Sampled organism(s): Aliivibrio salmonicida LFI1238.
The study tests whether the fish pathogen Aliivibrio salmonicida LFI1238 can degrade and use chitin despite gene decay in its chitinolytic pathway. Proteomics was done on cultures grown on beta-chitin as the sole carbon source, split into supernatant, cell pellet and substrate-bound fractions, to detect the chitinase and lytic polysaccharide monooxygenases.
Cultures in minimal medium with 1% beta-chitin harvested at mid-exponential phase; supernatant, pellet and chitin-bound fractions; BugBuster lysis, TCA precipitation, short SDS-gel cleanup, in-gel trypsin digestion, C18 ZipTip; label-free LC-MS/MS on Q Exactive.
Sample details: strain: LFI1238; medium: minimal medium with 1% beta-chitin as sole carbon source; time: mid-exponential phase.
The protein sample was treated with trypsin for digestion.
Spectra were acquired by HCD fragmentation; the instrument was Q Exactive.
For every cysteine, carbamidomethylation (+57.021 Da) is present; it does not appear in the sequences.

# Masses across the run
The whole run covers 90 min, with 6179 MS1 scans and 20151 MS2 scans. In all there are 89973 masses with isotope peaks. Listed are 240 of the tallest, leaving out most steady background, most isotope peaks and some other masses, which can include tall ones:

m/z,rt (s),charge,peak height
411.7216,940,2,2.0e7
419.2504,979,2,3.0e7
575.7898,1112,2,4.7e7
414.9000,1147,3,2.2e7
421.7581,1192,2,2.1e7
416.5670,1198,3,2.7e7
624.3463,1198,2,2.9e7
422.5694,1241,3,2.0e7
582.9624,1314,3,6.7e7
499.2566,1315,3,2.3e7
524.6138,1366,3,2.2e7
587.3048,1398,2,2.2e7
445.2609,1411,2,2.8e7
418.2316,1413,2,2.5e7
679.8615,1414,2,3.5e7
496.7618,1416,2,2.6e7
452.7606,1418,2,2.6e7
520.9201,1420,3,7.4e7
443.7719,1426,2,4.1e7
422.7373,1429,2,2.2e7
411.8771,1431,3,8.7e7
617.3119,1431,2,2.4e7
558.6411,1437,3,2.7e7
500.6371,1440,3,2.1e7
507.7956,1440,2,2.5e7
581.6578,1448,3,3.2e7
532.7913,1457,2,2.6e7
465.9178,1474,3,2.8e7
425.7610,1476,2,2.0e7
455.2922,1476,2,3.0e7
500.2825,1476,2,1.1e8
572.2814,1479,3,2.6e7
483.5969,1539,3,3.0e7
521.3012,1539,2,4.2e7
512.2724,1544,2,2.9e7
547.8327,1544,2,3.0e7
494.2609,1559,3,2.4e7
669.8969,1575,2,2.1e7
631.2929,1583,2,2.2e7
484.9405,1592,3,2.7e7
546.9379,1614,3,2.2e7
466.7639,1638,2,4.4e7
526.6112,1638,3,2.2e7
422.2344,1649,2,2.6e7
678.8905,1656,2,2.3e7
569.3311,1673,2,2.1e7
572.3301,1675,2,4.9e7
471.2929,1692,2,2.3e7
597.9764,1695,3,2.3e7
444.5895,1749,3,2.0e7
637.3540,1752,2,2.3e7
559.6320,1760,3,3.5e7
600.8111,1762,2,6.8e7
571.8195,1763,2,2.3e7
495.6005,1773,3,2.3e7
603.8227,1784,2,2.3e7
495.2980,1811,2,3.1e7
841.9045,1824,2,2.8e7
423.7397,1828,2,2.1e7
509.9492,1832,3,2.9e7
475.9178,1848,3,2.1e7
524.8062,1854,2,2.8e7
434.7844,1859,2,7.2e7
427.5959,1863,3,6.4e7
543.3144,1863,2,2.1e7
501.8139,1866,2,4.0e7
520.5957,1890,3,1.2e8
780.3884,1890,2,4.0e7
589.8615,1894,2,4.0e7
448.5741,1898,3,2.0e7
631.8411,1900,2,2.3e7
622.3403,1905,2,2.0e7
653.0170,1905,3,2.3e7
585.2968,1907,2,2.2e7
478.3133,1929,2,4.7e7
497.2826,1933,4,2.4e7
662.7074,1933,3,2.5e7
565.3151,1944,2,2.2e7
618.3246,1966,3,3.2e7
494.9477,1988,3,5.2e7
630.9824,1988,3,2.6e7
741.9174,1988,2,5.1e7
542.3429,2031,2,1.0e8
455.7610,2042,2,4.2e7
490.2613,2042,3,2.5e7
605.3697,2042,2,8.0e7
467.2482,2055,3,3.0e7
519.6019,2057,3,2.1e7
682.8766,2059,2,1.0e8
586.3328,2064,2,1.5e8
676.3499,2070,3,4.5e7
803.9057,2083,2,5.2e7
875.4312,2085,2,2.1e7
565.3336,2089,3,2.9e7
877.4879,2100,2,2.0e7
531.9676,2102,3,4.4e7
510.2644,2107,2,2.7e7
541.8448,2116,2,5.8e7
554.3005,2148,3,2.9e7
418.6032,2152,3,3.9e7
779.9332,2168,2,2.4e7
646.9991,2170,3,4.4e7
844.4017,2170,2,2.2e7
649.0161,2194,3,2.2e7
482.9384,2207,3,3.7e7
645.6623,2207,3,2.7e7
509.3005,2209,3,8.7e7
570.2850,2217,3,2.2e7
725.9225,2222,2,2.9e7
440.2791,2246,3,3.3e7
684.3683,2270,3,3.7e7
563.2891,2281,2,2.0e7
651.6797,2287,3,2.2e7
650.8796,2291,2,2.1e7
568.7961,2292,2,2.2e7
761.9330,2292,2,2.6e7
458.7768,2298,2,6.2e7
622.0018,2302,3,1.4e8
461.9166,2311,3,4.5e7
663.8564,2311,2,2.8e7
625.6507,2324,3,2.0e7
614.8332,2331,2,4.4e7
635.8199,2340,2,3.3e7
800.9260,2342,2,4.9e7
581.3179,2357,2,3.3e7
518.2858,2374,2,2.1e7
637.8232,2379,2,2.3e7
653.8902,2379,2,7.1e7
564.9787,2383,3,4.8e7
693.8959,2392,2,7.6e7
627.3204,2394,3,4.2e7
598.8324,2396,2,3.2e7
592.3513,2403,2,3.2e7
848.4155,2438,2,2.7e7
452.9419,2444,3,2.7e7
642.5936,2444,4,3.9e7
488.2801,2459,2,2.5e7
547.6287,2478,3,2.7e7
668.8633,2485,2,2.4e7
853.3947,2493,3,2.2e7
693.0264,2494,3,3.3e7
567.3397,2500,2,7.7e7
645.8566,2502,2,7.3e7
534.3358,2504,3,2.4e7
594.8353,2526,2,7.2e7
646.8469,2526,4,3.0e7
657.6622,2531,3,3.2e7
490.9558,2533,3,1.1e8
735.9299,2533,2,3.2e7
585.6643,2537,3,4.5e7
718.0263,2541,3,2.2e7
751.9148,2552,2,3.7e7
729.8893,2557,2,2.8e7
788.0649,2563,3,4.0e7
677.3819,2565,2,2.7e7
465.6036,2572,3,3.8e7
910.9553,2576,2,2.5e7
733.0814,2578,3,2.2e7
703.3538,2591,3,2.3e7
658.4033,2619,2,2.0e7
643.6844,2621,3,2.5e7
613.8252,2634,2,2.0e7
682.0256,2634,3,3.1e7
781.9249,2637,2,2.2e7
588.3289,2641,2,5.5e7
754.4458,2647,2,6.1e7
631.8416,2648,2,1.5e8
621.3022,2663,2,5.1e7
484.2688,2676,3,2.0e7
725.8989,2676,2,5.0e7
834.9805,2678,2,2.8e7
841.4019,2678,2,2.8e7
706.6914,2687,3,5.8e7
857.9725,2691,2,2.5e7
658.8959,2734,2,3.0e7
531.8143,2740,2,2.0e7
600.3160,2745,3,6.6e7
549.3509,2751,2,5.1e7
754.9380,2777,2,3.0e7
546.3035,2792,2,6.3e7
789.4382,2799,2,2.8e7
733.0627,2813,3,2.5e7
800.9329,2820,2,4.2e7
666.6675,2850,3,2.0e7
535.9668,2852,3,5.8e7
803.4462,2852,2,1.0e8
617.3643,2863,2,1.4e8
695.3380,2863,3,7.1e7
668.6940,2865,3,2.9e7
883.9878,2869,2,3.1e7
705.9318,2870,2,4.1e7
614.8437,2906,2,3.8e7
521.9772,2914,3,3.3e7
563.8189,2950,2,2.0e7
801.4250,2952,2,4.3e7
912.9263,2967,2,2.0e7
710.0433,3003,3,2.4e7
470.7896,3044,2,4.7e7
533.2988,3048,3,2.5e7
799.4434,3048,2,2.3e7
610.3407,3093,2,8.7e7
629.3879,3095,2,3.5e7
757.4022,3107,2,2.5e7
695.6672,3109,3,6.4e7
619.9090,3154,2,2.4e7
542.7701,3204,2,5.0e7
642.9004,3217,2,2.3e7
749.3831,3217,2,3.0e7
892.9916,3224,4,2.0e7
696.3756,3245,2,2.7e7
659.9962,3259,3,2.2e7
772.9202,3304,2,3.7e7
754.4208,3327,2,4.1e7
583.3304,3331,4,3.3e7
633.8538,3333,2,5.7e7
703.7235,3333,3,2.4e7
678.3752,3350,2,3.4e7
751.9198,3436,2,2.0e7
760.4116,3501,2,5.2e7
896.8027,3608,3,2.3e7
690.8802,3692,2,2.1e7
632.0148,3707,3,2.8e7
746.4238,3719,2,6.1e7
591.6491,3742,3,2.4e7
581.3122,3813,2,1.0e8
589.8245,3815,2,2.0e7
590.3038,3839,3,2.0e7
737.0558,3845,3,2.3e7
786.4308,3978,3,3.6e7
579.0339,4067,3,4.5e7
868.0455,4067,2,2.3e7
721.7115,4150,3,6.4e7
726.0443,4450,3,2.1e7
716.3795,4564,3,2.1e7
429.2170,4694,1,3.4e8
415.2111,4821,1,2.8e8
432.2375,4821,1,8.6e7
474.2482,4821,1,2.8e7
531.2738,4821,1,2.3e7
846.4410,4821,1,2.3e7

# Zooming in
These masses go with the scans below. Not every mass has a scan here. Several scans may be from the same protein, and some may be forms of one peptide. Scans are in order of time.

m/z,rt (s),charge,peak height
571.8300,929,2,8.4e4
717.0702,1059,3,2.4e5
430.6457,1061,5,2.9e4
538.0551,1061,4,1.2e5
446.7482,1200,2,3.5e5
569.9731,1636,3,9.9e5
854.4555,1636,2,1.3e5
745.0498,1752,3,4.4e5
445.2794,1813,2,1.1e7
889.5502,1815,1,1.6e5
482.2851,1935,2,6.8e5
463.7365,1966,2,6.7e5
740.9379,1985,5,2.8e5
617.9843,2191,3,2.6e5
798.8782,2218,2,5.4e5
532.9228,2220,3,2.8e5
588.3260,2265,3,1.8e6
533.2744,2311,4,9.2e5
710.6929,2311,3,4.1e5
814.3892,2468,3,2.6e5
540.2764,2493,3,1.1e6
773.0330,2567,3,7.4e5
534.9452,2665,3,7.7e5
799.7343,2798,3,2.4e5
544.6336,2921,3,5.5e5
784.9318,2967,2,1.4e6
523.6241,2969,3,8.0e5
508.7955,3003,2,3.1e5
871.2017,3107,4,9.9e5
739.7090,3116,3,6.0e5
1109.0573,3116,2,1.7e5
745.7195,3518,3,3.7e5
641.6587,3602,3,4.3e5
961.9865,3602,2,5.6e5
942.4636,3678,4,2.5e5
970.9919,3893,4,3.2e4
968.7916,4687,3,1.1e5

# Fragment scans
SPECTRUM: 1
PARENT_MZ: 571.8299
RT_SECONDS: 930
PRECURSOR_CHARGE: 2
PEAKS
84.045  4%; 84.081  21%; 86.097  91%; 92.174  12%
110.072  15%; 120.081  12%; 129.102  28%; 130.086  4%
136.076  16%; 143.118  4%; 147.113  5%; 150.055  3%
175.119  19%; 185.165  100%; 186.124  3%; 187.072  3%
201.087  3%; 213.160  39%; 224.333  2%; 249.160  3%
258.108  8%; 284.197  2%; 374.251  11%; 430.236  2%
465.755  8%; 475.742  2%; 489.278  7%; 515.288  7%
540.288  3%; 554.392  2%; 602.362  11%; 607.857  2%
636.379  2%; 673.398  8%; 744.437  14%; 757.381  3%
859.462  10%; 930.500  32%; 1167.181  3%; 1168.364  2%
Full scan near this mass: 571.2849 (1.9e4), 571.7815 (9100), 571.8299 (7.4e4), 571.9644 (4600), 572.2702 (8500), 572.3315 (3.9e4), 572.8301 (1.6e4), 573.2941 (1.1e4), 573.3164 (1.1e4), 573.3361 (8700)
Suggested sequence: IVADAALDAKR
Confidence in the match: 99%
Source protein: Ribosomal RNA large subunit methyltransferase I (rlmI, B6EMK8)
Identified fragments: y1 (175.12), y3 (374.25), y4 (489.28), y5 (602.36), y6 (673.40), y7 (744.44), y8 (859.46), y8++ (430.24), y9 (930.50), y9++ (465.76), y10++ (515.29), b2 (213.16), b3 (284.20), a2 (185.17), int AD (187.07), int ADA (258.11), immonium K-NH3 (84.08), immonium L/I (86.10)

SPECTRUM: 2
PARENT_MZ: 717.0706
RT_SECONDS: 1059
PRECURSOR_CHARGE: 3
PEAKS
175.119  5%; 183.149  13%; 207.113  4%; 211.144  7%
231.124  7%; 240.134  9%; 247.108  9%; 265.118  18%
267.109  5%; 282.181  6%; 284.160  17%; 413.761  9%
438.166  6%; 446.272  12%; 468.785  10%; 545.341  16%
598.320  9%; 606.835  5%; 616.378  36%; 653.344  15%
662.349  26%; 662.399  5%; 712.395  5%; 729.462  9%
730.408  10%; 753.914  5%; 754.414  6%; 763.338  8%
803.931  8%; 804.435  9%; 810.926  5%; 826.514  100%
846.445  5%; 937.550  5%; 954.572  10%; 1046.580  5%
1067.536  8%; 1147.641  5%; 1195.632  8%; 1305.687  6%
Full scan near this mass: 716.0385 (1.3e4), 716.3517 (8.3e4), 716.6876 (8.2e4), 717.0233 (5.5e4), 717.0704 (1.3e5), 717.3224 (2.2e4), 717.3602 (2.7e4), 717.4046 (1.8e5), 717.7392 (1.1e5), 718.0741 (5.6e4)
Suggested sequence: ISTLKHEEEKQPIAVAISR
Confidence in the match: 99%
Source protein: 3'(2'),5'-bisphosphate nucleotidase CysQ (cysQ, B6ENV9)
Identified fragments: y1 (175.12), y4 (446.27), y5 (545.34), y6 (616.38), y7 (729.46), y8 (826.51), y8++ (413.76), y9 (954.57), y14++ (803.93), b9 (1067.54), b10 (1195.63), b10++ (598.32), b11++ (662.35), y9-NH3 (937.55), y9-H2O++ (468.79), b3-H2O (284.16), b6-H2O (662.40), b11-H2O (1305.69), b11-H2O++ (653.34), int PI-CO (183.15), int PI (211.14), int HE (267.11), int PIA (282.18), y14++ M+1 (804.44)

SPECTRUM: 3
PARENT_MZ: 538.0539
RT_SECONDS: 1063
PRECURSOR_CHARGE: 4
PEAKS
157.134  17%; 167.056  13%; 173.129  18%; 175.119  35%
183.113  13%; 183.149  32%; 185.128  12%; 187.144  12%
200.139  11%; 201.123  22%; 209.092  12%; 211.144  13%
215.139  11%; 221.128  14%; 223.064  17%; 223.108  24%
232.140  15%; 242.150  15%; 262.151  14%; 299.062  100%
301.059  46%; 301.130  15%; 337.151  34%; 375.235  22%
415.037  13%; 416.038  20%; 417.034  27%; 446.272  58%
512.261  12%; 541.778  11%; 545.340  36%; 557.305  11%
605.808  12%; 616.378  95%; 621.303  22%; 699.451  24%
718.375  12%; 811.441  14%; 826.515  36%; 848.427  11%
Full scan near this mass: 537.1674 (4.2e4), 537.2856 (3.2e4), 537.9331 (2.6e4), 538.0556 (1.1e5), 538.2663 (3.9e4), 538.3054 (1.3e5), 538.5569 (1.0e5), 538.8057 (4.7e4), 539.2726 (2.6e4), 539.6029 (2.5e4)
The same neutral mass as scan 2, in a different charge state and at about the same time. Shared peaks include that scan's y1, y4, y5, y6 and y8.
Suggested sequence: ISTLKHEEEKQPIAVAISR
Confidence in the match: 90%
Source protein: 3'(2'),5'-bisphosphate nucleotidase CysQ (cysQ, B6ENV9)
Identified fragments: y1 (175.12), y2 (262.15), y3 (375.24), y4 (446.27), y5 (545.34), y6 (616.38), y8 (826.52), b2 (201.12), b2-H2O (183.11), a2 (173.13), int AVA (242.15)

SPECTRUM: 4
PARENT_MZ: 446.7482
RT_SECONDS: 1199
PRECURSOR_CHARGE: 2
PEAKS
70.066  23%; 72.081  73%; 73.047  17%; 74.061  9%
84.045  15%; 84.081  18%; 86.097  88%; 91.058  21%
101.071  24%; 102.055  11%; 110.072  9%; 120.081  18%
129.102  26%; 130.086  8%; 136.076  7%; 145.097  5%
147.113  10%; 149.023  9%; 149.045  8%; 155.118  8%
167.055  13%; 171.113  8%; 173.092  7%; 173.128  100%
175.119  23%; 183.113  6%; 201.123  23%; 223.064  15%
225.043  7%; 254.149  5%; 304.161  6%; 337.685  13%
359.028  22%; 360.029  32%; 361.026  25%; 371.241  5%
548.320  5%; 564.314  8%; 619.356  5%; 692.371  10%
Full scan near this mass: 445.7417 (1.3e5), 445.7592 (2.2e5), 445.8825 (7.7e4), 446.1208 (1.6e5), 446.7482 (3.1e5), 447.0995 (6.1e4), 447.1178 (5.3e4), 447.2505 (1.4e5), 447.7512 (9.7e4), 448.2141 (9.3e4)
Suggested sequence: TVQFIER
Confidence in the match: 98%
Source protein: Ribosomal RNA large subunit methyltransferase I (rlmI, B6EMK8)
Identified fragments: y1 (175.12), y2 (304.16), y4 (564.31), y5 (692.37), b2 (201.12), y5-H2O++ (337.69), b2-H2O (183.11), a1 (74.06), a2 (173.13), immonium V (72.08), immonium E-H2O (84.05), immonium L/I (86.10), immonium Q (101.07), immonium E (102.06), immonium F (120.08)

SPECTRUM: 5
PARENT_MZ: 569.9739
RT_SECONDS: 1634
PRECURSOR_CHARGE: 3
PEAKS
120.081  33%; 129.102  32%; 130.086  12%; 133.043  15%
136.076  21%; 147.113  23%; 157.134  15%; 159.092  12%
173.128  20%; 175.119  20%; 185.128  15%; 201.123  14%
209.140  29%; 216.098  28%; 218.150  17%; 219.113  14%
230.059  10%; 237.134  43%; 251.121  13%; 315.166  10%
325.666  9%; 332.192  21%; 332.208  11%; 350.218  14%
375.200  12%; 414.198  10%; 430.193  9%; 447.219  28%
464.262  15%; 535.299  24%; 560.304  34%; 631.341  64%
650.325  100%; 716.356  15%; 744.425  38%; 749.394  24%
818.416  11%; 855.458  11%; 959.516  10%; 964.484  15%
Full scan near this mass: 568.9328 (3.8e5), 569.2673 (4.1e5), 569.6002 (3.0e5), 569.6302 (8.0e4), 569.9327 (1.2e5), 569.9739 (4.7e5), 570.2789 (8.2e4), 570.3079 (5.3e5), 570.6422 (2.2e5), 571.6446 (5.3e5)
Suggested sequence: HVINADVSQLALDNAK
Confidence in the match: 99%
Source protein: Ribosomal RNA large subunit methyltransferase I (rlmI, B6EMK8)
Identified fragments: y1 (147.11), y2 (218.15), y3 (332.19), y4 (447.22), y5 (560.30), y6 (631.34), y7 (744.43), y9 (959.52), b2 (237.13), b3 (350.22), b4 (464.26), b5 (535.30), b6 (650.33), b6++ (325.67), b7 (749.39), b7++ (375.20), b9 (964.48), y1-H2O (129.10), y1-NH3 (130.09), y2-NH3 (201.12), y3-NH3 (315.17), y4-NH3 (430.19), y8-NH3 (855.46), b3-H2O (332.21), b8-H2O (818.42), a2 (209.14), int LA-CO (157.13), int LA (185.13), int SQ (216.10), int INAD (414.20)

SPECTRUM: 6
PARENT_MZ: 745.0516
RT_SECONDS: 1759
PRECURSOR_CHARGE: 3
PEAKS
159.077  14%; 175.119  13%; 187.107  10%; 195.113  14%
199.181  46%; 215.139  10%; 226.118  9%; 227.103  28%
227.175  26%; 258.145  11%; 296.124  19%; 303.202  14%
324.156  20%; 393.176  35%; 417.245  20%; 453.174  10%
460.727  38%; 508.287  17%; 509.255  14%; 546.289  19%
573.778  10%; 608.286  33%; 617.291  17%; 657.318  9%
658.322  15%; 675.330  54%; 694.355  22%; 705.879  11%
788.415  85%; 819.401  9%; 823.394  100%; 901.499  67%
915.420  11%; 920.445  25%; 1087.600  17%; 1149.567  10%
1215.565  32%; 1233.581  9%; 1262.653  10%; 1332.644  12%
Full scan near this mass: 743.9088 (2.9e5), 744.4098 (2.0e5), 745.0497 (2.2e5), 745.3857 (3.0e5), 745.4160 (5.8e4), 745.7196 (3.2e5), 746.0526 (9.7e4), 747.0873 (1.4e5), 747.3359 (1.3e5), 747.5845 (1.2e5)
Suggested sequence: TGVLHGEEPPESVIIEENGVK
Confidence in the match: 99%
Source protein: Ribosomal RNA large subunit methyltransferase I (rlmI, B6EMK8)
Identified fragments: y3 (303.20), y4 (417.25), y5 (546.29), y6 (675.33), y7 (788.42), y8 (901.50), y10 (1087.60), y13++ (705.88), b2 (159.08), b3 (258.15), b5 (508.29), b7 (694.36), b8 (823.39), b9 (920.45), b9++ (460.73), b10++ (509.26), b11++ (573.78), b12 (1233.58), b12++ (617.29), b13 (1332.64), y6-H2O (657.32), b12-H2O (1215.57), b12-H2O++ (608.29), int SV (187.11), int PP (195.11), int II-CO (199.18), int EP (227.10), int II (227.18), int EPP (324.16), int HGEE (453.17)

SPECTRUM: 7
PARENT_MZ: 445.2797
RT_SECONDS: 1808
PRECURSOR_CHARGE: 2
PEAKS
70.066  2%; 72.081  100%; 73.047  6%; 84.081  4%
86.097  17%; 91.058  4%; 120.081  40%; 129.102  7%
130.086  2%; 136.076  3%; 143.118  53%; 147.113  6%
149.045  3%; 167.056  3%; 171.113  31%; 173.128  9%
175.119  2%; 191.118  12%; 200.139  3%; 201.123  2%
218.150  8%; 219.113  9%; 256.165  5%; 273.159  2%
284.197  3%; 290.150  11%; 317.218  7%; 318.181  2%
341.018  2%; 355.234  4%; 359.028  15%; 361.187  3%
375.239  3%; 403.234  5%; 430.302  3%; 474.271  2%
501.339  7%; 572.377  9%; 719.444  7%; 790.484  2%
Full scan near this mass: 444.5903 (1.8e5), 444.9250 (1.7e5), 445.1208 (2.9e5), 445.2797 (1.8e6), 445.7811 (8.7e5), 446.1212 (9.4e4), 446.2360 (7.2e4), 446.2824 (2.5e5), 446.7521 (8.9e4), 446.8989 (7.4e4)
Suggested sequence: VAFAALVAK
Confidence in the match: 99%
Source protein: Large ribosomal subunit protein bL20 (rplT, B6EN31)
Identified fragments: y1 (147.11), y2 (218.15), y3 (317.22), y4 (430.30), y5 (501.34), y6 (572.38), y7 (719.44), y8 (790.48), b2 (171.11), b3 (318.18), y1-H2O (129.10), y1-NH3 (130.09), y2-H2O (200.14), y2-NH3 (201.12), a2 (143.12), int AF-CO (191.12), int AF (219.11), int AAL (256.17), int ALV (284.20), int AFA (290.15), int AALV (355.23), int AFAA (361.19), int FAAL (403.23), immonium V (72.08), immonium K-NH3 (84.08), immonium L/I (86.10), immonium F (120.08)

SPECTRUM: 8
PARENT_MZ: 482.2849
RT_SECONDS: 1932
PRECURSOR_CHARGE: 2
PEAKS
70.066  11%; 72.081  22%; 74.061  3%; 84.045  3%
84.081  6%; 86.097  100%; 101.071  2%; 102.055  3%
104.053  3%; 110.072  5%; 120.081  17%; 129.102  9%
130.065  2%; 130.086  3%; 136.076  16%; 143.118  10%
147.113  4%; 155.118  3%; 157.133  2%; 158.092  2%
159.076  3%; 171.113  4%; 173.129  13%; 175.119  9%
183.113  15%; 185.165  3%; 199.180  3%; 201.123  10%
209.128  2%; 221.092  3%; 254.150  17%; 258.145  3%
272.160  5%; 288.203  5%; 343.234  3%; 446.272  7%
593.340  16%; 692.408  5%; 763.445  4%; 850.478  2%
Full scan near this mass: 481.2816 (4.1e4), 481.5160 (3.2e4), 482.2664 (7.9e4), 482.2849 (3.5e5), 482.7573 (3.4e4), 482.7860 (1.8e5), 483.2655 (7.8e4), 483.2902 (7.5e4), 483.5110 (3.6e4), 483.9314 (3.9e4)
Suggested sequence: LSAVFSALR
Confidence in the match: 99%
Source protein: Multifunctional fusion protein (trpC, B6EJA4)
Identified fragments: y1 (175.12), y2 (288.20), y4 (446.27), y5 (593.34), y6 (692.41), y7 (763.45), y8 (850.48), b2 (201.12), b3 (272.16), y1-NH3 (158.09), b2-H2O (183.11), b3-H2O (254.15), a2 (173.13), int AV-CO (143.12), int SA (159.08), int AV (171.11), int SAV (258.15), immonium V (72.08), immonium L/I (86.10), immonium F (120.08)

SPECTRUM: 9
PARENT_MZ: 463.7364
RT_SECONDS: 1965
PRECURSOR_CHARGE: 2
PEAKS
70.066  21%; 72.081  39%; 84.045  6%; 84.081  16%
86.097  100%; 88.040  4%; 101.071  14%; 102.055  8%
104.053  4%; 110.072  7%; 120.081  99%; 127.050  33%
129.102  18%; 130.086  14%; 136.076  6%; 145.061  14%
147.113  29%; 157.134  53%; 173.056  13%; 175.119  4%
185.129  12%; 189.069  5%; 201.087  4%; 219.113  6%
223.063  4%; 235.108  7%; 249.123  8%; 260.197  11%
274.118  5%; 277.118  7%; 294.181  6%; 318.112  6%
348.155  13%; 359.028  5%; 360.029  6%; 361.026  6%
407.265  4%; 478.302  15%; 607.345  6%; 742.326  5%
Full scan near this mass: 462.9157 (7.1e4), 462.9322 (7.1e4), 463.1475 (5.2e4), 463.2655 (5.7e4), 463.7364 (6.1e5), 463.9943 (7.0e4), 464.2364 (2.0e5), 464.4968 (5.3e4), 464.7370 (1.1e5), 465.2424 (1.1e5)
Suggested sequence: GDFEAFIK
Confidence in the match: 99%
Source protein: 3'(2'),5'-bisphosphate nucleotidase CysQ (cysQ, B6ENV9)
Identified fragments: y1 (147.11), y2 (260.20), y3 (407.27), y4 (478.30), y5 (607.35), b2 (173.06), y1-H2O (129.10), y1-NH3 (130.09), a2 (145.06), int EA (201.09), int AF (219.11), int FE-CO (249.12), int FE (277.12), int FEA (348.16), immonium E-H2O (84.05), immonium K-NH3 (84.08), immonium L/I (86.10), immonium D (88.04), immonium E (102.06), immonium F (120.08)

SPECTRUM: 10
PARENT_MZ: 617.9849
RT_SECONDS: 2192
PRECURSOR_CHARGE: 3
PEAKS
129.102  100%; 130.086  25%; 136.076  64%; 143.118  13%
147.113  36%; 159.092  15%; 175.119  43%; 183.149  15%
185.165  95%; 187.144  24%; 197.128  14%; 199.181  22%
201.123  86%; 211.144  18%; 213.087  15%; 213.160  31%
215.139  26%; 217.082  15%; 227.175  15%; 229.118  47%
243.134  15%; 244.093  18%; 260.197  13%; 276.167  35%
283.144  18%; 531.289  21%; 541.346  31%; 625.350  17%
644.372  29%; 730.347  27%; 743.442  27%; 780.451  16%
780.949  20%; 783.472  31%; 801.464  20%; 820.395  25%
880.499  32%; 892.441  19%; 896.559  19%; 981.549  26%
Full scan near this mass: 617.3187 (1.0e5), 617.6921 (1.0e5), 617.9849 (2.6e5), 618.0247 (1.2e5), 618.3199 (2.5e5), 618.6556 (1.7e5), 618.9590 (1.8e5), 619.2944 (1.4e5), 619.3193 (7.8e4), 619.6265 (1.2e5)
Suggested sequence: IVNENDWTHVINIER
Confidence in the match: 99%
Source protein: Uncharacterized protein (VSAL_I0163, B6EPC0)
Identified fragments: y1 (175.12), y4 (531.29), y5 (644.37), y6 (743.44), y7 (880.50), y8 (981.55), y13++ (820.40), b2 (213.16), a2 (185.17), immonium W (159.09)

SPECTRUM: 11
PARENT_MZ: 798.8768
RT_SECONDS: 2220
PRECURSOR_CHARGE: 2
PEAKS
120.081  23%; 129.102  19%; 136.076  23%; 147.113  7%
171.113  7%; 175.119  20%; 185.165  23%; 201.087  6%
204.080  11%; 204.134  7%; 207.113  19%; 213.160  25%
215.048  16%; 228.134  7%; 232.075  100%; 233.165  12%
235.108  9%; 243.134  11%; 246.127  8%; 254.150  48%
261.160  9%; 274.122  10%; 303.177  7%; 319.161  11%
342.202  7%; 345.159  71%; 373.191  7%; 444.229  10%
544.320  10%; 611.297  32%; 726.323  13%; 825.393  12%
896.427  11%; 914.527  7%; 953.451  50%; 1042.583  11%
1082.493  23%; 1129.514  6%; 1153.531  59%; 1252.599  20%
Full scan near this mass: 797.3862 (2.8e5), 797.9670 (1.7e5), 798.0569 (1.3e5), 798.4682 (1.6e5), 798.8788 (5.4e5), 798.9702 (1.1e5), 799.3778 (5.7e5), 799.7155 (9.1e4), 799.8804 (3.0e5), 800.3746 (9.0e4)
Suggested sequence: ACLVAEGAVDCYLR
Confidence in the match: 99%
Source protein: 3'(2'),5'-bisphosphate nucleotidase CysQ (cysQ, B6ENV9)
Identified fragments: y1 (175.12), y4 (611.30), y5 (726.32), y6 (825.39), y7 (896.43), y8 (953.45), y9 (1082.49), y10 (1153.53), y11 (1252.60), b2 (232.08), b3 (345.16), b4 (444.23), a2 (204.08), int VA (171.11), int LV-CO (185.17), int AE (201.09), int LV (213.16), int GAV (228.13), int CL-CO (246.13), int CL (274.12), int CLV (373.19), immonium Y (136.08)

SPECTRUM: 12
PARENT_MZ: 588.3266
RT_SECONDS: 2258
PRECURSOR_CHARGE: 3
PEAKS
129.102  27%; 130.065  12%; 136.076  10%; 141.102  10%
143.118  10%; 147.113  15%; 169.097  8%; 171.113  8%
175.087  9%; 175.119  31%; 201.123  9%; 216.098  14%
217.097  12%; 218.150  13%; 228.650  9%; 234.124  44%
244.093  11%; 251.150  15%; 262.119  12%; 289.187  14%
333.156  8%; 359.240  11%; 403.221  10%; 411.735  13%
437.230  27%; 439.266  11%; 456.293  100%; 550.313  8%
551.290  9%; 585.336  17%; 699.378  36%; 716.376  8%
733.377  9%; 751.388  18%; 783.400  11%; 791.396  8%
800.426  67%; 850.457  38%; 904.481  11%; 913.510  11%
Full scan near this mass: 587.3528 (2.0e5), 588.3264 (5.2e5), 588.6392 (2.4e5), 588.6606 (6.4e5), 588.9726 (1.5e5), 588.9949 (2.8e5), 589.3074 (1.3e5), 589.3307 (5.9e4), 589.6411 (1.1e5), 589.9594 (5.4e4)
Suggested sequence: LWHLSNVLTNEPAIR
Confidence in the match: 98%
Source protein: Acetylornithine aminotransferase (aruC, B6EML3)
Identified fragments: y1 (175.12), y3 (359.24), y4 (456.29), y4++ (228.65), y5 (585.34), y6 (699.38), y7 (800.43), y8 (913.51), b3 (437.23), b4 (550.31), b6 (751.39), b7 (850.46), y4-NH3 (439.27), y7-NH3 (783.40), b6-H2O (733.38), int PA-CO (141.10), int PA (169.10), int LS (201.12), int TN (216.10), int NE (244.09), int HL (251.15)
Looks chimeric with: NFAVDQGKLEEMIAAK (3+), giving y1 (147.11), y2 (218.15), b2 (262.12), y3 (289.19), b3 (333.16), y7 (791.40), y8 (904.48)

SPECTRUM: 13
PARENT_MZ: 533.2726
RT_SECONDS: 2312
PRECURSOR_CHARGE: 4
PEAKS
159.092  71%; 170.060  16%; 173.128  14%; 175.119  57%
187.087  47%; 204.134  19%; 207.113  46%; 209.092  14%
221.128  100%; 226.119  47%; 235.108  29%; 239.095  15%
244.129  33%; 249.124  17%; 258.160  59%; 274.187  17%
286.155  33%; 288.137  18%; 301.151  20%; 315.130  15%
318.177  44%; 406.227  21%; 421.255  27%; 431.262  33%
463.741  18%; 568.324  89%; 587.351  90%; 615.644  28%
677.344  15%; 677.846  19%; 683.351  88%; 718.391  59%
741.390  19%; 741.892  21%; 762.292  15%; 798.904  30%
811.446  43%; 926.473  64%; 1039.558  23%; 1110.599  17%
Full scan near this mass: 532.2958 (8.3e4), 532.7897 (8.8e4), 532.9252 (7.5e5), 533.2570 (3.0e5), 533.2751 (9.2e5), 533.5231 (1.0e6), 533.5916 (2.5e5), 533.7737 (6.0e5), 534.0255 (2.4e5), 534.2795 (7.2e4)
Suggested sequence: VWTFDKNEAIDKDFFVR
Confidence in the match: 99%
Source protein: Ribosomal RNA large subunit methyltransferase I (rlmI, B6EMK8)
Identified fragments: y1 (175.12), y2 (274.19), y3 (421.26), y4 (568.32), y5 (683.35), y6 (811.45), y6++ (406.23), y7 (926.47), y7++ (463.74), y8 (1039.56), y9 (1110.60), y11++ (677.34), y12++ (741.39), y13++ (798.90), y15+++ (615.64), b2 (286.16), a2 (258.16), int TF-CO (221.13), int DK (244.13), int TF (249.12), int NEA (315.13), immonium W (159.09), y11++ M+1 (677.85), y12++ M+1 (741.89)
Looks chimeric with: AYEDAETVMGVINGK (3+), giving y2 (204.13), b2 (235.11), y3 (318.18), y4 (431.26), y6 (587.35), y7 (718.39)

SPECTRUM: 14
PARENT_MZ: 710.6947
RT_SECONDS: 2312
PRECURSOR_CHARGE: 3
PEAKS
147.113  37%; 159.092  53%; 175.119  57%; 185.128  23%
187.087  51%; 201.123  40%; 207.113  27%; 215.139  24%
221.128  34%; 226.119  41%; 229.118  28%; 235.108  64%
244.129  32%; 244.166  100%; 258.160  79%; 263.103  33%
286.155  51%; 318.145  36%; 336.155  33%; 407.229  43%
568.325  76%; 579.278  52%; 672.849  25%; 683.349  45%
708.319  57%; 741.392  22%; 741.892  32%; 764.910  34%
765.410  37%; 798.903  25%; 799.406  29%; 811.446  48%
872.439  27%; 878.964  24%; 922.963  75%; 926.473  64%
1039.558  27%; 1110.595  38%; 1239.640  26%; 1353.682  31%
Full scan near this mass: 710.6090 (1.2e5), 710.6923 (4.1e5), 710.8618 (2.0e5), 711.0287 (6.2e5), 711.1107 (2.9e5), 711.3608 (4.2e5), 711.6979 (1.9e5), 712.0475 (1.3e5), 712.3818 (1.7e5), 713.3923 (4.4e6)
The same neutral mass as scan 13, at another charge and at about the same time. Shared peaks include scan 13's y4, y5, y6, y7, y8, y9, y12++ and y13++.
Suggested sequence: VWTFDKNEAIDKDFFVR
Confidence in the match: 99%
Source protein: Ribosomal RNA large subunit methyltransferase I (rlmI, B6EMK8)
Identified fragments: y1 (175.12), y4 (568.33), y5 (683.35), y6 (811.45), y7 (926.47), y8 (1039.56), y9 (1110.60), y10 (1239.64), y11 (1353.68), y12++ (741.39), y13++ (798.90), y14++ (872.44), y15++ (922.96), b2 (286.16), a2 (258.16), int AI (185.13), int ID-CO (201.12), int ID (229.12), int FD-CO (235.11), int DK (244.13), int FD (263.10), immonium W (159.09), y12++ M+1 (741.89), y13++ M+1 (799.41)

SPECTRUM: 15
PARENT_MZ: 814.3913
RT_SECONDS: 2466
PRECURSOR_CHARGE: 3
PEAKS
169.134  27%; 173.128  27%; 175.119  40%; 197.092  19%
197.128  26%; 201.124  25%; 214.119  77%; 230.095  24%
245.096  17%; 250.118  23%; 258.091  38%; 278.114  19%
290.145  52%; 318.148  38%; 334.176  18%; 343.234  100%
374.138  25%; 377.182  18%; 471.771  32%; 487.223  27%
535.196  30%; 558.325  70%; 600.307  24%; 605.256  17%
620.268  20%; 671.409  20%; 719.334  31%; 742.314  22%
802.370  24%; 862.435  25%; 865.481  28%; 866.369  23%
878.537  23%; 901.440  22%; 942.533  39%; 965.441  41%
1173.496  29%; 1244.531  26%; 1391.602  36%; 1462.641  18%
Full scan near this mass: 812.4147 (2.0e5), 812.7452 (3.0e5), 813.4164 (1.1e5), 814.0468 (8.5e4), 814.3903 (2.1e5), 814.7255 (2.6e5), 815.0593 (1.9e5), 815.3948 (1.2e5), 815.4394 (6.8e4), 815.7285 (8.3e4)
Suggested sequence: KDFNDVM[Oxidation]VPCYNPM[Oxidation]EIIPVK
Confidence in the match: 90%
Source protein: Acetylornithine aminotransferase (aruC, B6EML3)
Identified fragments: y3 (343.23), y8 (942.53), y8++ (471.77), b5 (620.27), b6 (719.33), b7 (866.37), b8 (965.44), y8-CH4SO (878.54), b7-CH4SO (802.37), b8-CH4SO (901.44), int PM[Oxidation]E (374.14), int PM[Oxidation]EI (487.22), int PCYN (535.20), int PM[Oxidation]EII (600.31)

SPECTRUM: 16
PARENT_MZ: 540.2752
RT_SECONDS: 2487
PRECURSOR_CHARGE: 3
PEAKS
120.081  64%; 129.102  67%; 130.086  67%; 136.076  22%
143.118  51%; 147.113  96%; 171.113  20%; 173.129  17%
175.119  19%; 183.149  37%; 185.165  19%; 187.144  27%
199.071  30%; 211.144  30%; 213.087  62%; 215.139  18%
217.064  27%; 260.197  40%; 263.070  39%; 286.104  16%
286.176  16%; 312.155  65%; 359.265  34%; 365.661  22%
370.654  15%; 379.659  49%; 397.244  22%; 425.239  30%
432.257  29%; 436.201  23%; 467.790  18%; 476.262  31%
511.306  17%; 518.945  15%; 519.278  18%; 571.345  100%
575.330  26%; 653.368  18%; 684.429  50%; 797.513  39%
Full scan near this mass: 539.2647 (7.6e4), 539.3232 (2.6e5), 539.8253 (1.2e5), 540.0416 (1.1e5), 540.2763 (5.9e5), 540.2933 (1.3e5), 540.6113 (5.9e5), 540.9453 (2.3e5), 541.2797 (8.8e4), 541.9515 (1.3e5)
Suggested sequence: M[Oxidation]DSTFSHLLPDVIK
Confidence in the match: 99%
Source protein: 3'(2'),5'-bisphosphate nucleotidase CysQ (cysQ, B6ENV9)
Identified fragments: y1 (147.11), y2 (260.20), y3 (359.27), y5 (571.35), y5++ (286.18), y6 (684.43), y7 (797.51), y8++ (467.79), y9++ (511.31), b2 (263.07), y1-H2O (129.10), y1-NH3 (130.09), b2-CH4SO (199.07), b3-CH4SO (286.10), p-CH4SO+++ (518.95), int LP-CO (183.15), int LP (211.14), int PD (213.09), int PDV (312.16), int LPDV (425.24), immonium F (120.08), p-CH4SO+++ M+1 (519.28)

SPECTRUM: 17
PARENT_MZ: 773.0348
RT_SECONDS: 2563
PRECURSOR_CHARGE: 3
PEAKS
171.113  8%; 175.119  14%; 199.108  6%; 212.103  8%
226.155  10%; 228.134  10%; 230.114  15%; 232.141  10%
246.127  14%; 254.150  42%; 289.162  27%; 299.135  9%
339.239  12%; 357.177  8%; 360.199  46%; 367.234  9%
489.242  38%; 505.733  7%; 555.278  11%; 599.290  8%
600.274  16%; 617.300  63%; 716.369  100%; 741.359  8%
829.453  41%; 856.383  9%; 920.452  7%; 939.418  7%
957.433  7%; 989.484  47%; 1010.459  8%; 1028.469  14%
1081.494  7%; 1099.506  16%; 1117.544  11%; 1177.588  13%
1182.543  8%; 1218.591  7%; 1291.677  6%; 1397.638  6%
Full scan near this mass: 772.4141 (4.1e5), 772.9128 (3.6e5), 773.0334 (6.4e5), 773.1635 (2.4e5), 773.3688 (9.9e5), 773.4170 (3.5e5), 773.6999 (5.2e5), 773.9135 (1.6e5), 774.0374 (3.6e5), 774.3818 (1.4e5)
Suggested sequence: LGPTGEWDTAATQCIVQEAGGR
Confidence in the match: 99%
Source protein: 3'(2'),5'-bisphosphate nucleotidase CysQ (cysQ, B6ENV9)
Identified fragments: y1 (175.12), y2 (232.14), y3 (289.16), y4 (360.20), y5 (489.24), y6 (617.30), y7 (716.37), y8 (829.45), y9 (989.48), y10 (1117.54), y11 (1218.59), b2 (171.11), b6 (555.28), b7 (741.36), b8 (856.38), b9 (957.43), b10 (1028.47), b11 (1099.51), y6-H2O (599.29), y6-NH3 (600.27), b9-H2O (939.42), b10-H2O (1010.46), b11-H2O (1081.49), b12-H2O (1182.54), int PT (199.11), int TQ-H2O (212.10), int VQ (228.13), int TQ (230.11), int VQE (357.18)

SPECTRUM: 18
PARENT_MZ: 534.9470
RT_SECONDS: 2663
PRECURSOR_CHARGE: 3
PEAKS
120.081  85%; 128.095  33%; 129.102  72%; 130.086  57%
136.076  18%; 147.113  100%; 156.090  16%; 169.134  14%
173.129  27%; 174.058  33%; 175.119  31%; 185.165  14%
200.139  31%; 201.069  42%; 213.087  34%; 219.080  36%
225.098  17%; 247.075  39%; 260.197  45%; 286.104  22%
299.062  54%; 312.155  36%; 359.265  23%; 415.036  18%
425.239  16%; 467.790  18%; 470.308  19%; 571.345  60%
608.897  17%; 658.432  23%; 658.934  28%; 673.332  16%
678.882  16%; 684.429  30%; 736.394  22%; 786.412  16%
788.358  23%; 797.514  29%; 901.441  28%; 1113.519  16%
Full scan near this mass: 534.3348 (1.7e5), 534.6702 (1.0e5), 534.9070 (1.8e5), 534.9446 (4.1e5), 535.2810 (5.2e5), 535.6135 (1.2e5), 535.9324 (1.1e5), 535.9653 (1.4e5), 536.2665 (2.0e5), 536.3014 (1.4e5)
Relative to scan 16, this peptide measures about 15.98 Da lighter. Shared peaks include scan 16's y1, y2, y3, y5, y6, y7 and y8++.
Suggested sequence: MDSTFSHLLPDVIK
Confidence in the match: 99%
Source protein: 3'(2'),5'-bisphosphate nucleotidase CysQ (cysQ, B6ENV9)
Identified fragments: y1 (147.11), y2 (260.20), y3 (359.27), y5 (571.35), y6 (684.43), y7 (797.51), y8++ (467.79), y12++ (678.88), y13++ (736.39), b2 (247.08), y1-H2O (129.10), y1-NH3 (130.09), a2 (219.08), int PD (213.09), int SH (225.10), int PDV (312.16), int LPDV (425.24), immonium F (120.08)

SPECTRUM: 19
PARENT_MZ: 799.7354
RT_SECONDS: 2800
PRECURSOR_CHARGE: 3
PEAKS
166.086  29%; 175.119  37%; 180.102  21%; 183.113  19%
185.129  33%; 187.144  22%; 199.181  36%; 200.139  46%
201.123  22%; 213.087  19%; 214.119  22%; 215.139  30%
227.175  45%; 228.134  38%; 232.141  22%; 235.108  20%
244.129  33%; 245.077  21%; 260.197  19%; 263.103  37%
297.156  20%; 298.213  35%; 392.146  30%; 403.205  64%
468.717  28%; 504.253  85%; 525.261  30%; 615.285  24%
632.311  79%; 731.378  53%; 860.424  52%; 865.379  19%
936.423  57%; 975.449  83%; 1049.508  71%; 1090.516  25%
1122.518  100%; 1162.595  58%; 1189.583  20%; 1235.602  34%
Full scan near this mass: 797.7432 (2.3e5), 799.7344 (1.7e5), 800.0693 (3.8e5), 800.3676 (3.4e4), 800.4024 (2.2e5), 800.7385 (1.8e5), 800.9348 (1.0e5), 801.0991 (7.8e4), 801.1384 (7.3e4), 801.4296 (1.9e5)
Suggested sequence: ALCDKYNALLIFDEVQTGNGR
Confidence in the match: 99%
Source protein: Acetylornithine aminotransferase (aruC, B6EML3)
Identified fragments: y1 (175.12), y2 (232.14), y4 (403.21), y5 (504.25), y6 (632.31), y7 (731.38), y8 (860.42), y9 (975.45), y10 (1122.52), y11 (1235.60), b2 (185.13), b8 (936.42), b8++ (468.72), b9 (1049.51), b9++ (525.26), b10 (1162.60), y6-NH3 (615.29), int LL-CO (199.18), int VQ-CO (200.14), int LL (227.18), int VQ (228.13), int FD-CO (235.11), int DK (244.13), int DE (245.08), int FD (263.10), int ALL (298.21), int FDE (392.15)

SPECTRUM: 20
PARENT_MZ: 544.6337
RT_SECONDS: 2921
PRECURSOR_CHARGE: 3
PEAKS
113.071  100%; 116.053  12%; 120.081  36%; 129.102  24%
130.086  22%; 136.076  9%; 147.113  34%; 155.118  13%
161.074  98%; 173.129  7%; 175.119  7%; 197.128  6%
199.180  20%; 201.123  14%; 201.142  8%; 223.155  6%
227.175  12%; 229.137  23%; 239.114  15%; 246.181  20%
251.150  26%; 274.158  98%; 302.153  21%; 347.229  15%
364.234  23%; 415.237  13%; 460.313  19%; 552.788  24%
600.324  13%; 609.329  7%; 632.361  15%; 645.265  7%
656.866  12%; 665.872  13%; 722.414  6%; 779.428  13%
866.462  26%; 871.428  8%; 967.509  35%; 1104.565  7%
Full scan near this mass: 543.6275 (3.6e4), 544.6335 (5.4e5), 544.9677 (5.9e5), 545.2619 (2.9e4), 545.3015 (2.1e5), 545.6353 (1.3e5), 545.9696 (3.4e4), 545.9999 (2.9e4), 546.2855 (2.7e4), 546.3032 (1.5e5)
Suggested sequence: not identified

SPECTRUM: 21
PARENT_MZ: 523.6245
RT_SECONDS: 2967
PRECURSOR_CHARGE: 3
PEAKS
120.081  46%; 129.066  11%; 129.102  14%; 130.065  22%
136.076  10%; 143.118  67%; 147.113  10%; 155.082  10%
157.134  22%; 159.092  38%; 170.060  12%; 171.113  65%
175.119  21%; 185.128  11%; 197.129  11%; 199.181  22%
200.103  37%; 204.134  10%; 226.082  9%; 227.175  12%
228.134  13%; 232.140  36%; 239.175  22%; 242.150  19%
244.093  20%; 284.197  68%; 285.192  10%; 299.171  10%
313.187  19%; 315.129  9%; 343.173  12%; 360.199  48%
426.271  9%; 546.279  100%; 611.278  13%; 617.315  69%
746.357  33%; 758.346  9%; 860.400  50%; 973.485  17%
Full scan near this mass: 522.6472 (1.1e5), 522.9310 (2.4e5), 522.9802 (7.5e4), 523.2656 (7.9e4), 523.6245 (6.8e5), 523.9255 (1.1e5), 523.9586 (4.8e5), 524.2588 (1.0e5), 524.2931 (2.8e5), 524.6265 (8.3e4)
Suggested sequence: GLLLGAALNEAWQGR
Confidence in the match: 99%
Source protein: Acetylornithine aminotransferase (aruC, B6EML3)
Identified fragments: y1 (175.12), y2 (232.14), y3 (360.20), y4 (546.28), y5 (617.32), y6 (746.36), y7 (860.40), y8 (973.49), b2 (171.11), b3 (284.20), y3-NH3 (343.17), a2 (143.12), int GA (129.07), int AL-CO (157.13), int AL (185.13), int LL-CO (199.18), int GAA (200.10), int NE-H2O (226.08), int LL (227.18), int LN (228.13), int LGA (242.15), int NE (244.09), int ALN (299.17), int LGAA (313.19), int NEA (315.13), immonium W (159.09)

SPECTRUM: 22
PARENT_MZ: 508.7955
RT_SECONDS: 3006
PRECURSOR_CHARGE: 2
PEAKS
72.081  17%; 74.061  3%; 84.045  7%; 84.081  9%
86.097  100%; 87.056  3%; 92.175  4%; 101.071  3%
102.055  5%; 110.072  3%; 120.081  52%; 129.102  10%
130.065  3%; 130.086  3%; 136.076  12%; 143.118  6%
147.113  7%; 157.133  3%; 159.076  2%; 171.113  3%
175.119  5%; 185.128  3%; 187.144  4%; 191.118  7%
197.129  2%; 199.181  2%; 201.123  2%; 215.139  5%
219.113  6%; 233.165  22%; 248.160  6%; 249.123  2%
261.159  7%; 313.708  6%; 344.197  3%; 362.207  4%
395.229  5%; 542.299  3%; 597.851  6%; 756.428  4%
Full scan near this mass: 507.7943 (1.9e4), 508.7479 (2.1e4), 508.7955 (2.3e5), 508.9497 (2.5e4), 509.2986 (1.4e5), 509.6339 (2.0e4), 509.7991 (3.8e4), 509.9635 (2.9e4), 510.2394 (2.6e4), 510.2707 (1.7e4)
Suggested sequence: LFTLFFTK
Confidence in the match: 99%
Source protein: Signal transduction protein, histidine kinase (VSAL_II0504, B6ERC5)
Identified fragments: y1 (147.11), y2 (248.16), y3 (395.23), y4 (542.30), y6 (756.43), b2 (261.16), b3 (362.21), y1-H2O (129.10), y1-NH3 (130.09), b3-H2O (344.20), a2 (233.17), int TL-CO (187.14), int TL-H2O (197.13), int TL (215.14), int FT (249.12), immonium T (74.06), immonium K-NH3 (84.08), immonium L/I (86.10), immonium F (120.08)

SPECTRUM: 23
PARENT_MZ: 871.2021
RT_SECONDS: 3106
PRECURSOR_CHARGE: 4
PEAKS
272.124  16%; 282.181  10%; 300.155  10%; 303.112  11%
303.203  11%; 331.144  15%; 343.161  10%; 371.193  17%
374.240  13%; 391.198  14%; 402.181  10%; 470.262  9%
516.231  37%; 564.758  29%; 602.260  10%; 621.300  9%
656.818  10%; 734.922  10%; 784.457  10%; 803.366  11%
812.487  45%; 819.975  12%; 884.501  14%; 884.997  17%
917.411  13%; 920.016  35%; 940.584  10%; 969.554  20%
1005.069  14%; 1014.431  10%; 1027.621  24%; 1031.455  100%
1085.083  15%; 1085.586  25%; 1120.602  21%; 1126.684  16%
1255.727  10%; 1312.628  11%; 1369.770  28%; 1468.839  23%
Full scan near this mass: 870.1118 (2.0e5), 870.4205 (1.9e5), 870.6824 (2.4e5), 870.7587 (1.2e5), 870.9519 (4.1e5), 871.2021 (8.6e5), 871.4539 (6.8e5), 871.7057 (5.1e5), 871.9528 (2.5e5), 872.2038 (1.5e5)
Suggested sequence: VGTHGSTYGGNPLACAVAEAVVNEVSKPEVLAGVK with an M+1 precursor
Confidence in the match: 99%
Source protein: Acetylornithine aminotransferase (aruC, B6EML3)
Identified fragments: y3 (303.20), y4 (374.24), y8 (812.49), y9 (940.58), y10 (1027.62), y11 (1126.68), y12 (1255.73), y13 (1369.77), y14 (1468.84), y14++ (734.92), y15++ (784.46), y16++ (819.98), y17++ (884.50), y18++ (920.02), y19++ (969.55), y20++ (1005.07), y21++ (1085.08), y22++ (1120.60), b8 (803.37), b10 (917.41), b11 (1031.46), b11++ (516.23), b12++ (564.76), b13++ (621.30), b14 (1312.63), b14++ (656.82), b11-NH3 (1014.43), int AEA (272.12), int PLA (282.18), int VAE (300.16), int ACA (303.11), int CAV (331.14), int VNE (343.16), int AVAE (371.19), int ACAV (402.18), y17++ M+1 (885.00), y21++ M+1 (1085.59)

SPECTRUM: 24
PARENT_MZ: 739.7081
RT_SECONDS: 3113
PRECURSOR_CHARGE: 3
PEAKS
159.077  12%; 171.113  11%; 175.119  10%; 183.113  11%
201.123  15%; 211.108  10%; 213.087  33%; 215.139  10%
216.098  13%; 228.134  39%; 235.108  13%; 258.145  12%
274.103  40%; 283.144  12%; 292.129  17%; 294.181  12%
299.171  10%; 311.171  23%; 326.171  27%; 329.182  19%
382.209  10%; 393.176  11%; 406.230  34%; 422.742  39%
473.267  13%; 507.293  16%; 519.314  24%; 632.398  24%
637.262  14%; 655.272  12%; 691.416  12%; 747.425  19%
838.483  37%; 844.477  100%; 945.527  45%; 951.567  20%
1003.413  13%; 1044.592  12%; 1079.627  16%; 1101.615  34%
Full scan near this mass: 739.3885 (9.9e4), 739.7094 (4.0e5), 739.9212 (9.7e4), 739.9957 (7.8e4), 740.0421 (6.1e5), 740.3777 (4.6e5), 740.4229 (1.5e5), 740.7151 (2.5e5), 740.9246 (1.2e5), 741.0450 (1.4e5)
Suggested sequence: TGDFYAYQGLGVTPDILSTAK
Confidence in the match: 99%
Source protein: Acetylornithine aminotransferase (aruC, B6EML3)
Identified fragments: y4 (406.23), y5 (519.31), y6 (632.40), y7 (747.43), y8 (844.48), y8++ (422.74), y9 (945.53), y9++ (473.27), y10 (1044.59), y11 (1101.62), b2 (159.08), b3 (274.10), b6 (655.27), b9 (1003.41), y2-NH3 (201.12), b6-H2O (637.26), int GL (171.11), int PD (213.09), int GLG (228.13), int YA (235.11), int GVT (258.15), int YQ (292.13), int QGL (299.17), int PDI (326.17)

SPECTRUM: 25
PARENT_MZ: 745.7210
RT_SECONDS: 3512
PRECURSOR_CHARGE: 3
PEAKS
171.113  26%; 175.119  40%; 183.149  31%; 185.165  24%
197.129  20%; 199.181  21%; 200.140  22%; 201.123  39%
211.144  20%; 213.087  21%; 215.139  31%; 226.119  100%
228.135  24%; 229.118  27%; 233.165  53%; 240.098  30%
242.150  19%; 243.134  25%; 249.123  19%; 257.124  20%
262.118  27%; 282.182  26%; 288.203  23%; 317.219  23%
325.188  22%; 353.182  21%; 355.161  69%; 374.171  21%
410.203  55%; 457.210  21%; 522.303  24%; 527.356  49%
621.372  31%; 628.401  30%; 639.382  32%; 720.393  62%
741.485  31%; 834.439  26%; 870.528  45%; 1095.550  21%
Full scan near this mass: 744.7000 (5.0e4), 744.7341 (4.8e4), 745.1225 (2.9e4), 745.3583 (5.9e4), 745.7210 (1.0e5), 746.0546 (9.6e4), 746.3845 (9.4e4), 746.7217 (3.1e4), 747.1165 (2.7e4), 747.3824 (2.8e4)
Suggested sequence: QQIGLVPQEFNFNPFETVK
Confidence in the match: 90%
Source protein: ABC transporter, ATP-binding protein (VSAL_I2615, B6ELE7)
Identified fragments: y6 (720.39), y7 (834.44), y9 (1095.55), b2 (257.12), b6 (639.38), b2-NH3 (240.10), b3-NH3 (353.18), b4-NH3 (410.20), b5-H2O (522.30), b6-H2O (621.37), int VPQ (325.19), int PQE (355.16), int PFE (374.17)

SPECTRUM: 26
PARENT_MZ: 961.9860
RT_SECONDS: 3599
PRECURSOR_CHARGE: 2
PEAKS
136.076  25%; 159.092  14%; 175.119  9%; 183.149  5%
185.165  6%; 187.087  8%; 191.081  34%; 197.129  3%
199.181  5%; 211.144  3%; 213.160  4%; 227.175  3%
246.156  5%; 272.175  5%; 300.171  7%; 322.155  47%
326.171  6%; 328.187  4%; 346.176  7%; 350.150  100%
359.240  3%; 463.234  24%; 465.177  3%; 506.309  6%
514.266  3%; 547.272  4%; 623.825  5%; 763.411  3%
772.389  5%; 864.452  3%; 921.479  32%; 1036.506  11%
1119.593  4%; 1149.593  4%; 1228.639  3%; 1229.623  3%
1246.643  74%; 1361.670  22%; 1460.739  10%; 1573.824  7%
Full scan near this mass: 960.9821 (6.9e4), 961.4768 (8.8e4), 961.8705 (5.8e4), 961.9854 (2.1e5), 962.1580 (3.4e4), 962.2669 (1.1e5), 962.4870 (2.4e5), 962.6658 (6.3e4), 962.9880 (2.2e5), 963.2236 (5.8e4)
Suggested sequence: YWLVDPLDGTQEFIAR
Confidence in the match: 99%
Source protein: 3'(2'),5'-bisphosphate nucleotidase CysQ (cysQ, B6ENV9)
Identified fragments: y1 (175.12), y2 (246.16), y3 (359.24), y4 (506.31), y6 (763.41), y7 (864.45), y8 (921.48), y9 (1036.51), y10 (1149.59), y11 (1246.64), y11++ (623.83), y12 (1361.67), y13 (1460.74), y14 (1573.82), b2 (350.15), b3 (463.23), y11-H2O (1228.64), y11-NH3 (1229.62), a2 (322.16), int PL-CO (183.15), int LV-CO (185.17), int PL (211.14), int LV (213.16), int WL-CO (272.18), int WL (300.17), int DPL (326.17), int LVD (328.19), int WLVD (514.27), immonium Y (136.08), immonium W (159.09)

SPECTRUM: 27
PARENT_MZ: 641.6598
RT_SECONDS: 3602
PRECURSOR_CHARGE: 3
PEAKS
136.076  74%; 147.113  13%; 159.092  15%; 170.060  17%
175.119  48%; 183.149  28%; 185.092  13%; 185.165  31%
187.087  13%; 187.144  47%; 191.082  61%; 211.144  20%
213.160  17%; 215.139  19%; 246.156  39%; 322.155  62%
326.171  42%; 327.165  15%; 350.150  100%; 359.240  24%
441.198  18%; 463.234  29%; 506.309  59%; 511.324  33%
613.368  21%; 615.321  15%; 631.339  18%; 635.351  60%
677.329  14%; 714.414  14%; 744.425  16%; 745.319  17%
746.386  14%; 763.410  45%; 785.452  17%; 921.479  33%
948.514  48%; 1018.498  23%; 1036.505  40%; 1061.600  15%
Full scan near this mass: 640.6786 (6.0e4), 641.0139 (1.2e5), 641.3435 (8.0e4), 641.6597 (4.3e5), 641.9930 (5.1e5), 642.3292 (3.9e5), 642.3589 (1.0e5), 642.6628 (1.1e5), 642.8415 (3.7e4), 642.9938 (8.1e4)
The same neutral mass as scan 26, at another charge and at about the same time. The peaks in common include scan 26's b3, y1, y2, y3, y4, y6, y8 and y9.
Suggested sequence: YWLVDPLDGTQEFIAR
Confidence in the match: 99%
Source protein: 3'(2'),5'-bisphosphate nucleotidase CysQ (cysQ, B6ENV9)
Identified fragments: y1 (175.12), y2 (246.16), y3 (359.24), y4 (506.31), y5 (635.35), y6 (763.41), y8 (921.48), y9 (1036.51), b2 (350.15), b3 (463.23), b5 (677.33), y6-NH3 (746.39), y9-H2O (1018.50), a2 (322.16), int PL-CO (183.15), int LV-CO (185.17), int PL (211.14), int LV (213.16), int DPL (326.17), int DPLD (441.20), immonium Y (136.08), immonium W (159.09)

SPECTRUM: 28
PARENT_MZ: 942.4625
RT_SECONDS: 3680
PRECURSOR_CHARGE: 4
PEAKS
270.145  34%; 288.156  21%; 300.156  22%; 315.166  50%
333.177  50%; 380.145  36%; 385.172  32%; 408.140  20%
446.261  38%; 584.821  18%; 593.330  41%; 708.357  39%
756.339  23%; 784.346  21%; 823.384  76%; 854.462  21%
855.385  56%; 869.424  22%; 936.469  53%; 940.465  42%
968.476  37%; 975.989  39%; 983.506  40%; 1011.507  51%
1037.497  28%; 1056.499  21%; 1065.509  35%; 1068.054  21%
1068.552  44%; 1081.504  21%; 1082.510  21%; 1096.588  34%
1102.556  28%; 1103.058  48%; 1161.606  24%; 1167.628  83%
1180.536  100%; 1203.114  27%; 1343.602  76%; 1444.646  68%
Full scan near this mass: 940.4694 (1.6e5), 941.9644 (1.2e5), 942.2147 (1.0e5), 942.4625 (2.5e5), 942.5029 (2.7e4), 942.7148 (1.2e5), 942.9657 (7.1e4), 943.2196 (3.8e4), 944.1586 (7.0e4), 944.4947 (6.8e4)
Suggested sequence: not identified

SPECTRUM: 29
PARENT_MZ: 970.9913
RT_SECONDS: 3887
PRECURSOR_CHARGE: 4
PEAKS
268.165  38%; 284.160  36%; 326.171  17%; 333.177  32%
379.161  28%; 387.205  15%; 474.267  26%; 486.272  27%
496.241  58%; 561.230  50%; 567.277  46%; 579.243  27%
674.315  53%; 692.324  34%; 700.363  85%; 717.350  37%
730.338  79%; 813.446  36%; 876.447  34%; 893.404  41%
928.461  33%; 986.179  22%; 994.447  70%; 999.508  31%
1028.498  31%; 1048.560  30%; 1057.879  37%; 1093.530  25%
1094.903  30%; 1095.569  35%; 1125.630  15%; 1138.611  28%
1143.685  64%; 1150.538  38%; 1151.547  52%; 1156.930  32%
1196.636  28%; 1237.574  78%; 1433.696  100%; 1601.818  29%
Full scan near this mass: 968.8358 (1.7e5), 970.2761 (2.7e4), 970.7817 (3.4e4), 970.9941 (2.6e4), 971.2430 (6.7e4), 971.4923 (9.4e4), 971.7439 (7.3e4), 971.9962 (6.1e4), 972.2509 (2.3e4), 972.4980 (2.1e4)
Suggested sequence: SGDFATIIALVENNRPIM[Oxidation]GVVYAPVSGVTYYAYEGK
Confidence in the match: 90%
Source protein: 3'(2'),5'-bisphosphate nucleotidase CysQ (cysQ, B6ENV9)
Identified fragments: y3 (333.18), y4 (496.24), y5 (567.28), y6 (730.34), y7 (893.40), y8 (994.45), y10 (1150.54), y11 (1237.57), y13 (1433.70), y13++ (717.35), b6 (579.24), b7 (692.32), b9 (876.45), b15 (1601.82), b6-H2O (561.23), b7-H2O (674.32), b19-H2O++ (999.51), int APV (268.17), int PVS (284.16), y10 M+1 (1151.55)

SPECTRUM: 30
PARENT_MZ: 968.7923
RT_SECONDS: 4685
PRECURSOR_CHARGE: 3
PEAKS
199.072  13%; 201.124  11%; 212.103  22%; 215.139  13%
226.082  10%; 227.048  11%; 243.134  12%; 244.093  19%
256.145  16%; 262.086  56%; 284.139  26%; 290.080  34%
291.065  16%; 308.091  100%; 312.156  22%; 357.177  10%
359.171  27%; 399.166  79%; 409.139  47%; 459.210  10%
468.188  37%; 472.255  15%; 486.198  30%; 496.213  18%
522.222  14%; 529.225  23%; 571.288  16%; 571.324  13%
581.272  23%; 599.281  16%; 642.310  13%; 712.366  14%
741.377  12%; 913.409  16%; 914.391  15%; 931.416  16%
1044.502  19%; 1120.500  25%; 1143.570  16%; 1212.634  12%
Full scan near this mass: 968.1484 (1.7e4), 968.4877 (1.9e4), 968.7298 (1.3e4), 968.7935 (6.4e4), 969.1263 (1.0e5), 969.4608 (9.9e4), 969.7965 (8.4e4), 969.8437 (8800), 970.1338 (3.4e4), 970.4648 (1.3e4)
Suggested sequence: ESLENPNFIVLGDENLPWDSILTCE
Confidence in the match: 90%
Source protein: 3'(2'),5'-bisphosphate nucleotidase CysQ (cysQ, B6ENV9)
Identified fragments: y2 (308.09), y3 (409.14), y4 (522.22), y9 (1120.50), b4 (459.21), b8 (931.42), b9 (1044.50), b10 (1143.57), y2-H2O (290.08), b2-H2O (199.07), b3-H2O (312.16), b8-H2O (913.41), b8-NH3 (914.39), int LEN (357.18), int PNF (359.17), int PWD (399.17), int PNFI (472.26), int PWDS (486.20), int PNFIV (571.32), int PWDSI (599.28), int PWDSIL (712.37)

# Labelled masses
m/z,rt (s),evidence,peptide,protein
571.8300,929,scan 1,IVADAALDAKR,rlmI
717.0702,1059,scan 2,ISTLKHEEEKQPIAVAISR,cysQ
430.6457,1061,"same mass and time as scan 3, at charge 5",ISTLKHEEEKQPIAVAISR,cysQ
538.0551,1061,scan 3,ISTLKHEEEKQPIAVAISR,cysQ
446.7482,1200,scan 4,TVQFIER,rlmI
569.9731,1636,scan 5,HVINADVSQLALDNAK,rlmI
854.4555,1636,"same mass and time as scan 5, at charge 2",HVINADVSQLALDNAK,rlmI
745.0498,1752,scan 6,TGVLHGEEPPESVIIEENGVK,rlmI
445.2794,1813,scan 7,VAFAALVAK,rplT
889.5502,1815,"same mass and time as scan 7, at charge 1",VAFAALVAK,rplT
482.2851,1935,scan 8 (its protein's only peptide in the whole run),LSAVFSALR,trpC (rests on one peptide)
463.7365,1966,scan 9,GDFEAFIK,cysQ
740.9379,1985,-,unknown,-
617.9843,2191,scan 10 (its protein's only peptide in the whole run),IVNENDWTHVINIER,Uncharacterized protein (B6EPC0) (rests on one peptide)
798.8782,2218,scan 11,ACLVAEGAVDCYLR,cysQ
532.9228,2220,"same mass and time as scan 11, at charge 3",ACLVAEGAVDCYLR,cysQ
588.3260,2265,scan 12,LWHLSNVLTNEPAIR,aruC
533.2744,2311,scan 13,VWTFDKNEAIDKDFFVR,rlmI
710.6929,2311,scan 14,VWTFDKNEAIDKDFFVR,rlmI
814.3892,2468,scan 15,KDFNDVM[Oxidation]VPCYNPM[Oxidation]EIIPVK,aruC
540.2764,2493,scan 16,M[Oxidation]DSTFSHLLPDVIK,cysQ
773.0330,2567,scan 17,LGPTGEWDTAATQCIVQEAGGR,cysQ
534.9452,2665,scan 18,MDSTFSHLLPDVIK,cysQ
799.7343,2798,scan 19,ALCDKYNALLIFDEVQTGNGR,aruC
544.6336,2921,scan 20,unknown,-
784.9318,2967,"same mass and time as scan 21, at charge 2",GLLLGAALNEAWQGR,aruC
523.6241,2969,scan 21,GLLLGAALNEAWQGR,aruC
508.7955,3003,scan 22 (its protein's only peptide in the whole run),LFTLFFTK,"Signal transduction protein, histidine kinase (B6ERC5) (rests on one peptide)"
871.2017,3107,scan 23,VGTHGSTYGGNPLACAVAEAVVNEVSKPEVLAGVK with an M+1 precursor,aruC
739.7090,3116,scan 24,TGDFYAYQGLGVTPDILSTAK,aruC
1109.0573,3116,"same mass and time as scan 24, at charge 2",TGDFYAYQGLGVTPDILSTAK,aruC
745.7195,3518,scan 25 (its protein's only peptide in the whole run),QQIGLVPQEFNFNPFETVK,"ABC transporter, ATP-binding protein (B6ELE7) (rests on one peptide)"
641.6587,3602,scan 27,YWLVDPLDGTQEFIAR,cysQ
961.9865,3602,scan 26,YWLVDPLDGTQEFIAR,cysQ
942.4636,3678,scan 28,unknown,-
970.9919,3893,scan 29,SGDFATIIALVENNRPIM[Oxidation]GVVYAPVSGVTYYAYEGK,cysQ
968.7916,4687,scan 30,ESLENPNFIVLGDENLPWDSILTCE,cysQ

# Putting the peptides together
- Scans 1, 4, 5, 6, 13 and 14: 5 peptides of Ribosomal RNA large subunit methyltransferase I (rlmI, B6EMK8). These scans cover residues 65-81, 171-191, 245-260 and 352-369 of its 396 residues.
- Scans 2, 3, 9, 11, 16, 17, 18, 26, 27, 29 and 30: 8 peptides of 3'(2'),5'-bisphosphate nucleotidase CysQ (cysQ, B6ENV9). These scans cover residues 1-14, 30-37, 86-137, 151-169, 198-233 and 248-272 of its 272 residues.
- Scans 12, 15, 19, 21, 23 and 24: 6 peptides of Acetylornithine aminotransferase (aruC, B6EML3). These scans cover residues 10-29, 73-87, 213-254, 277-311 and 338-352 of its 404 residues.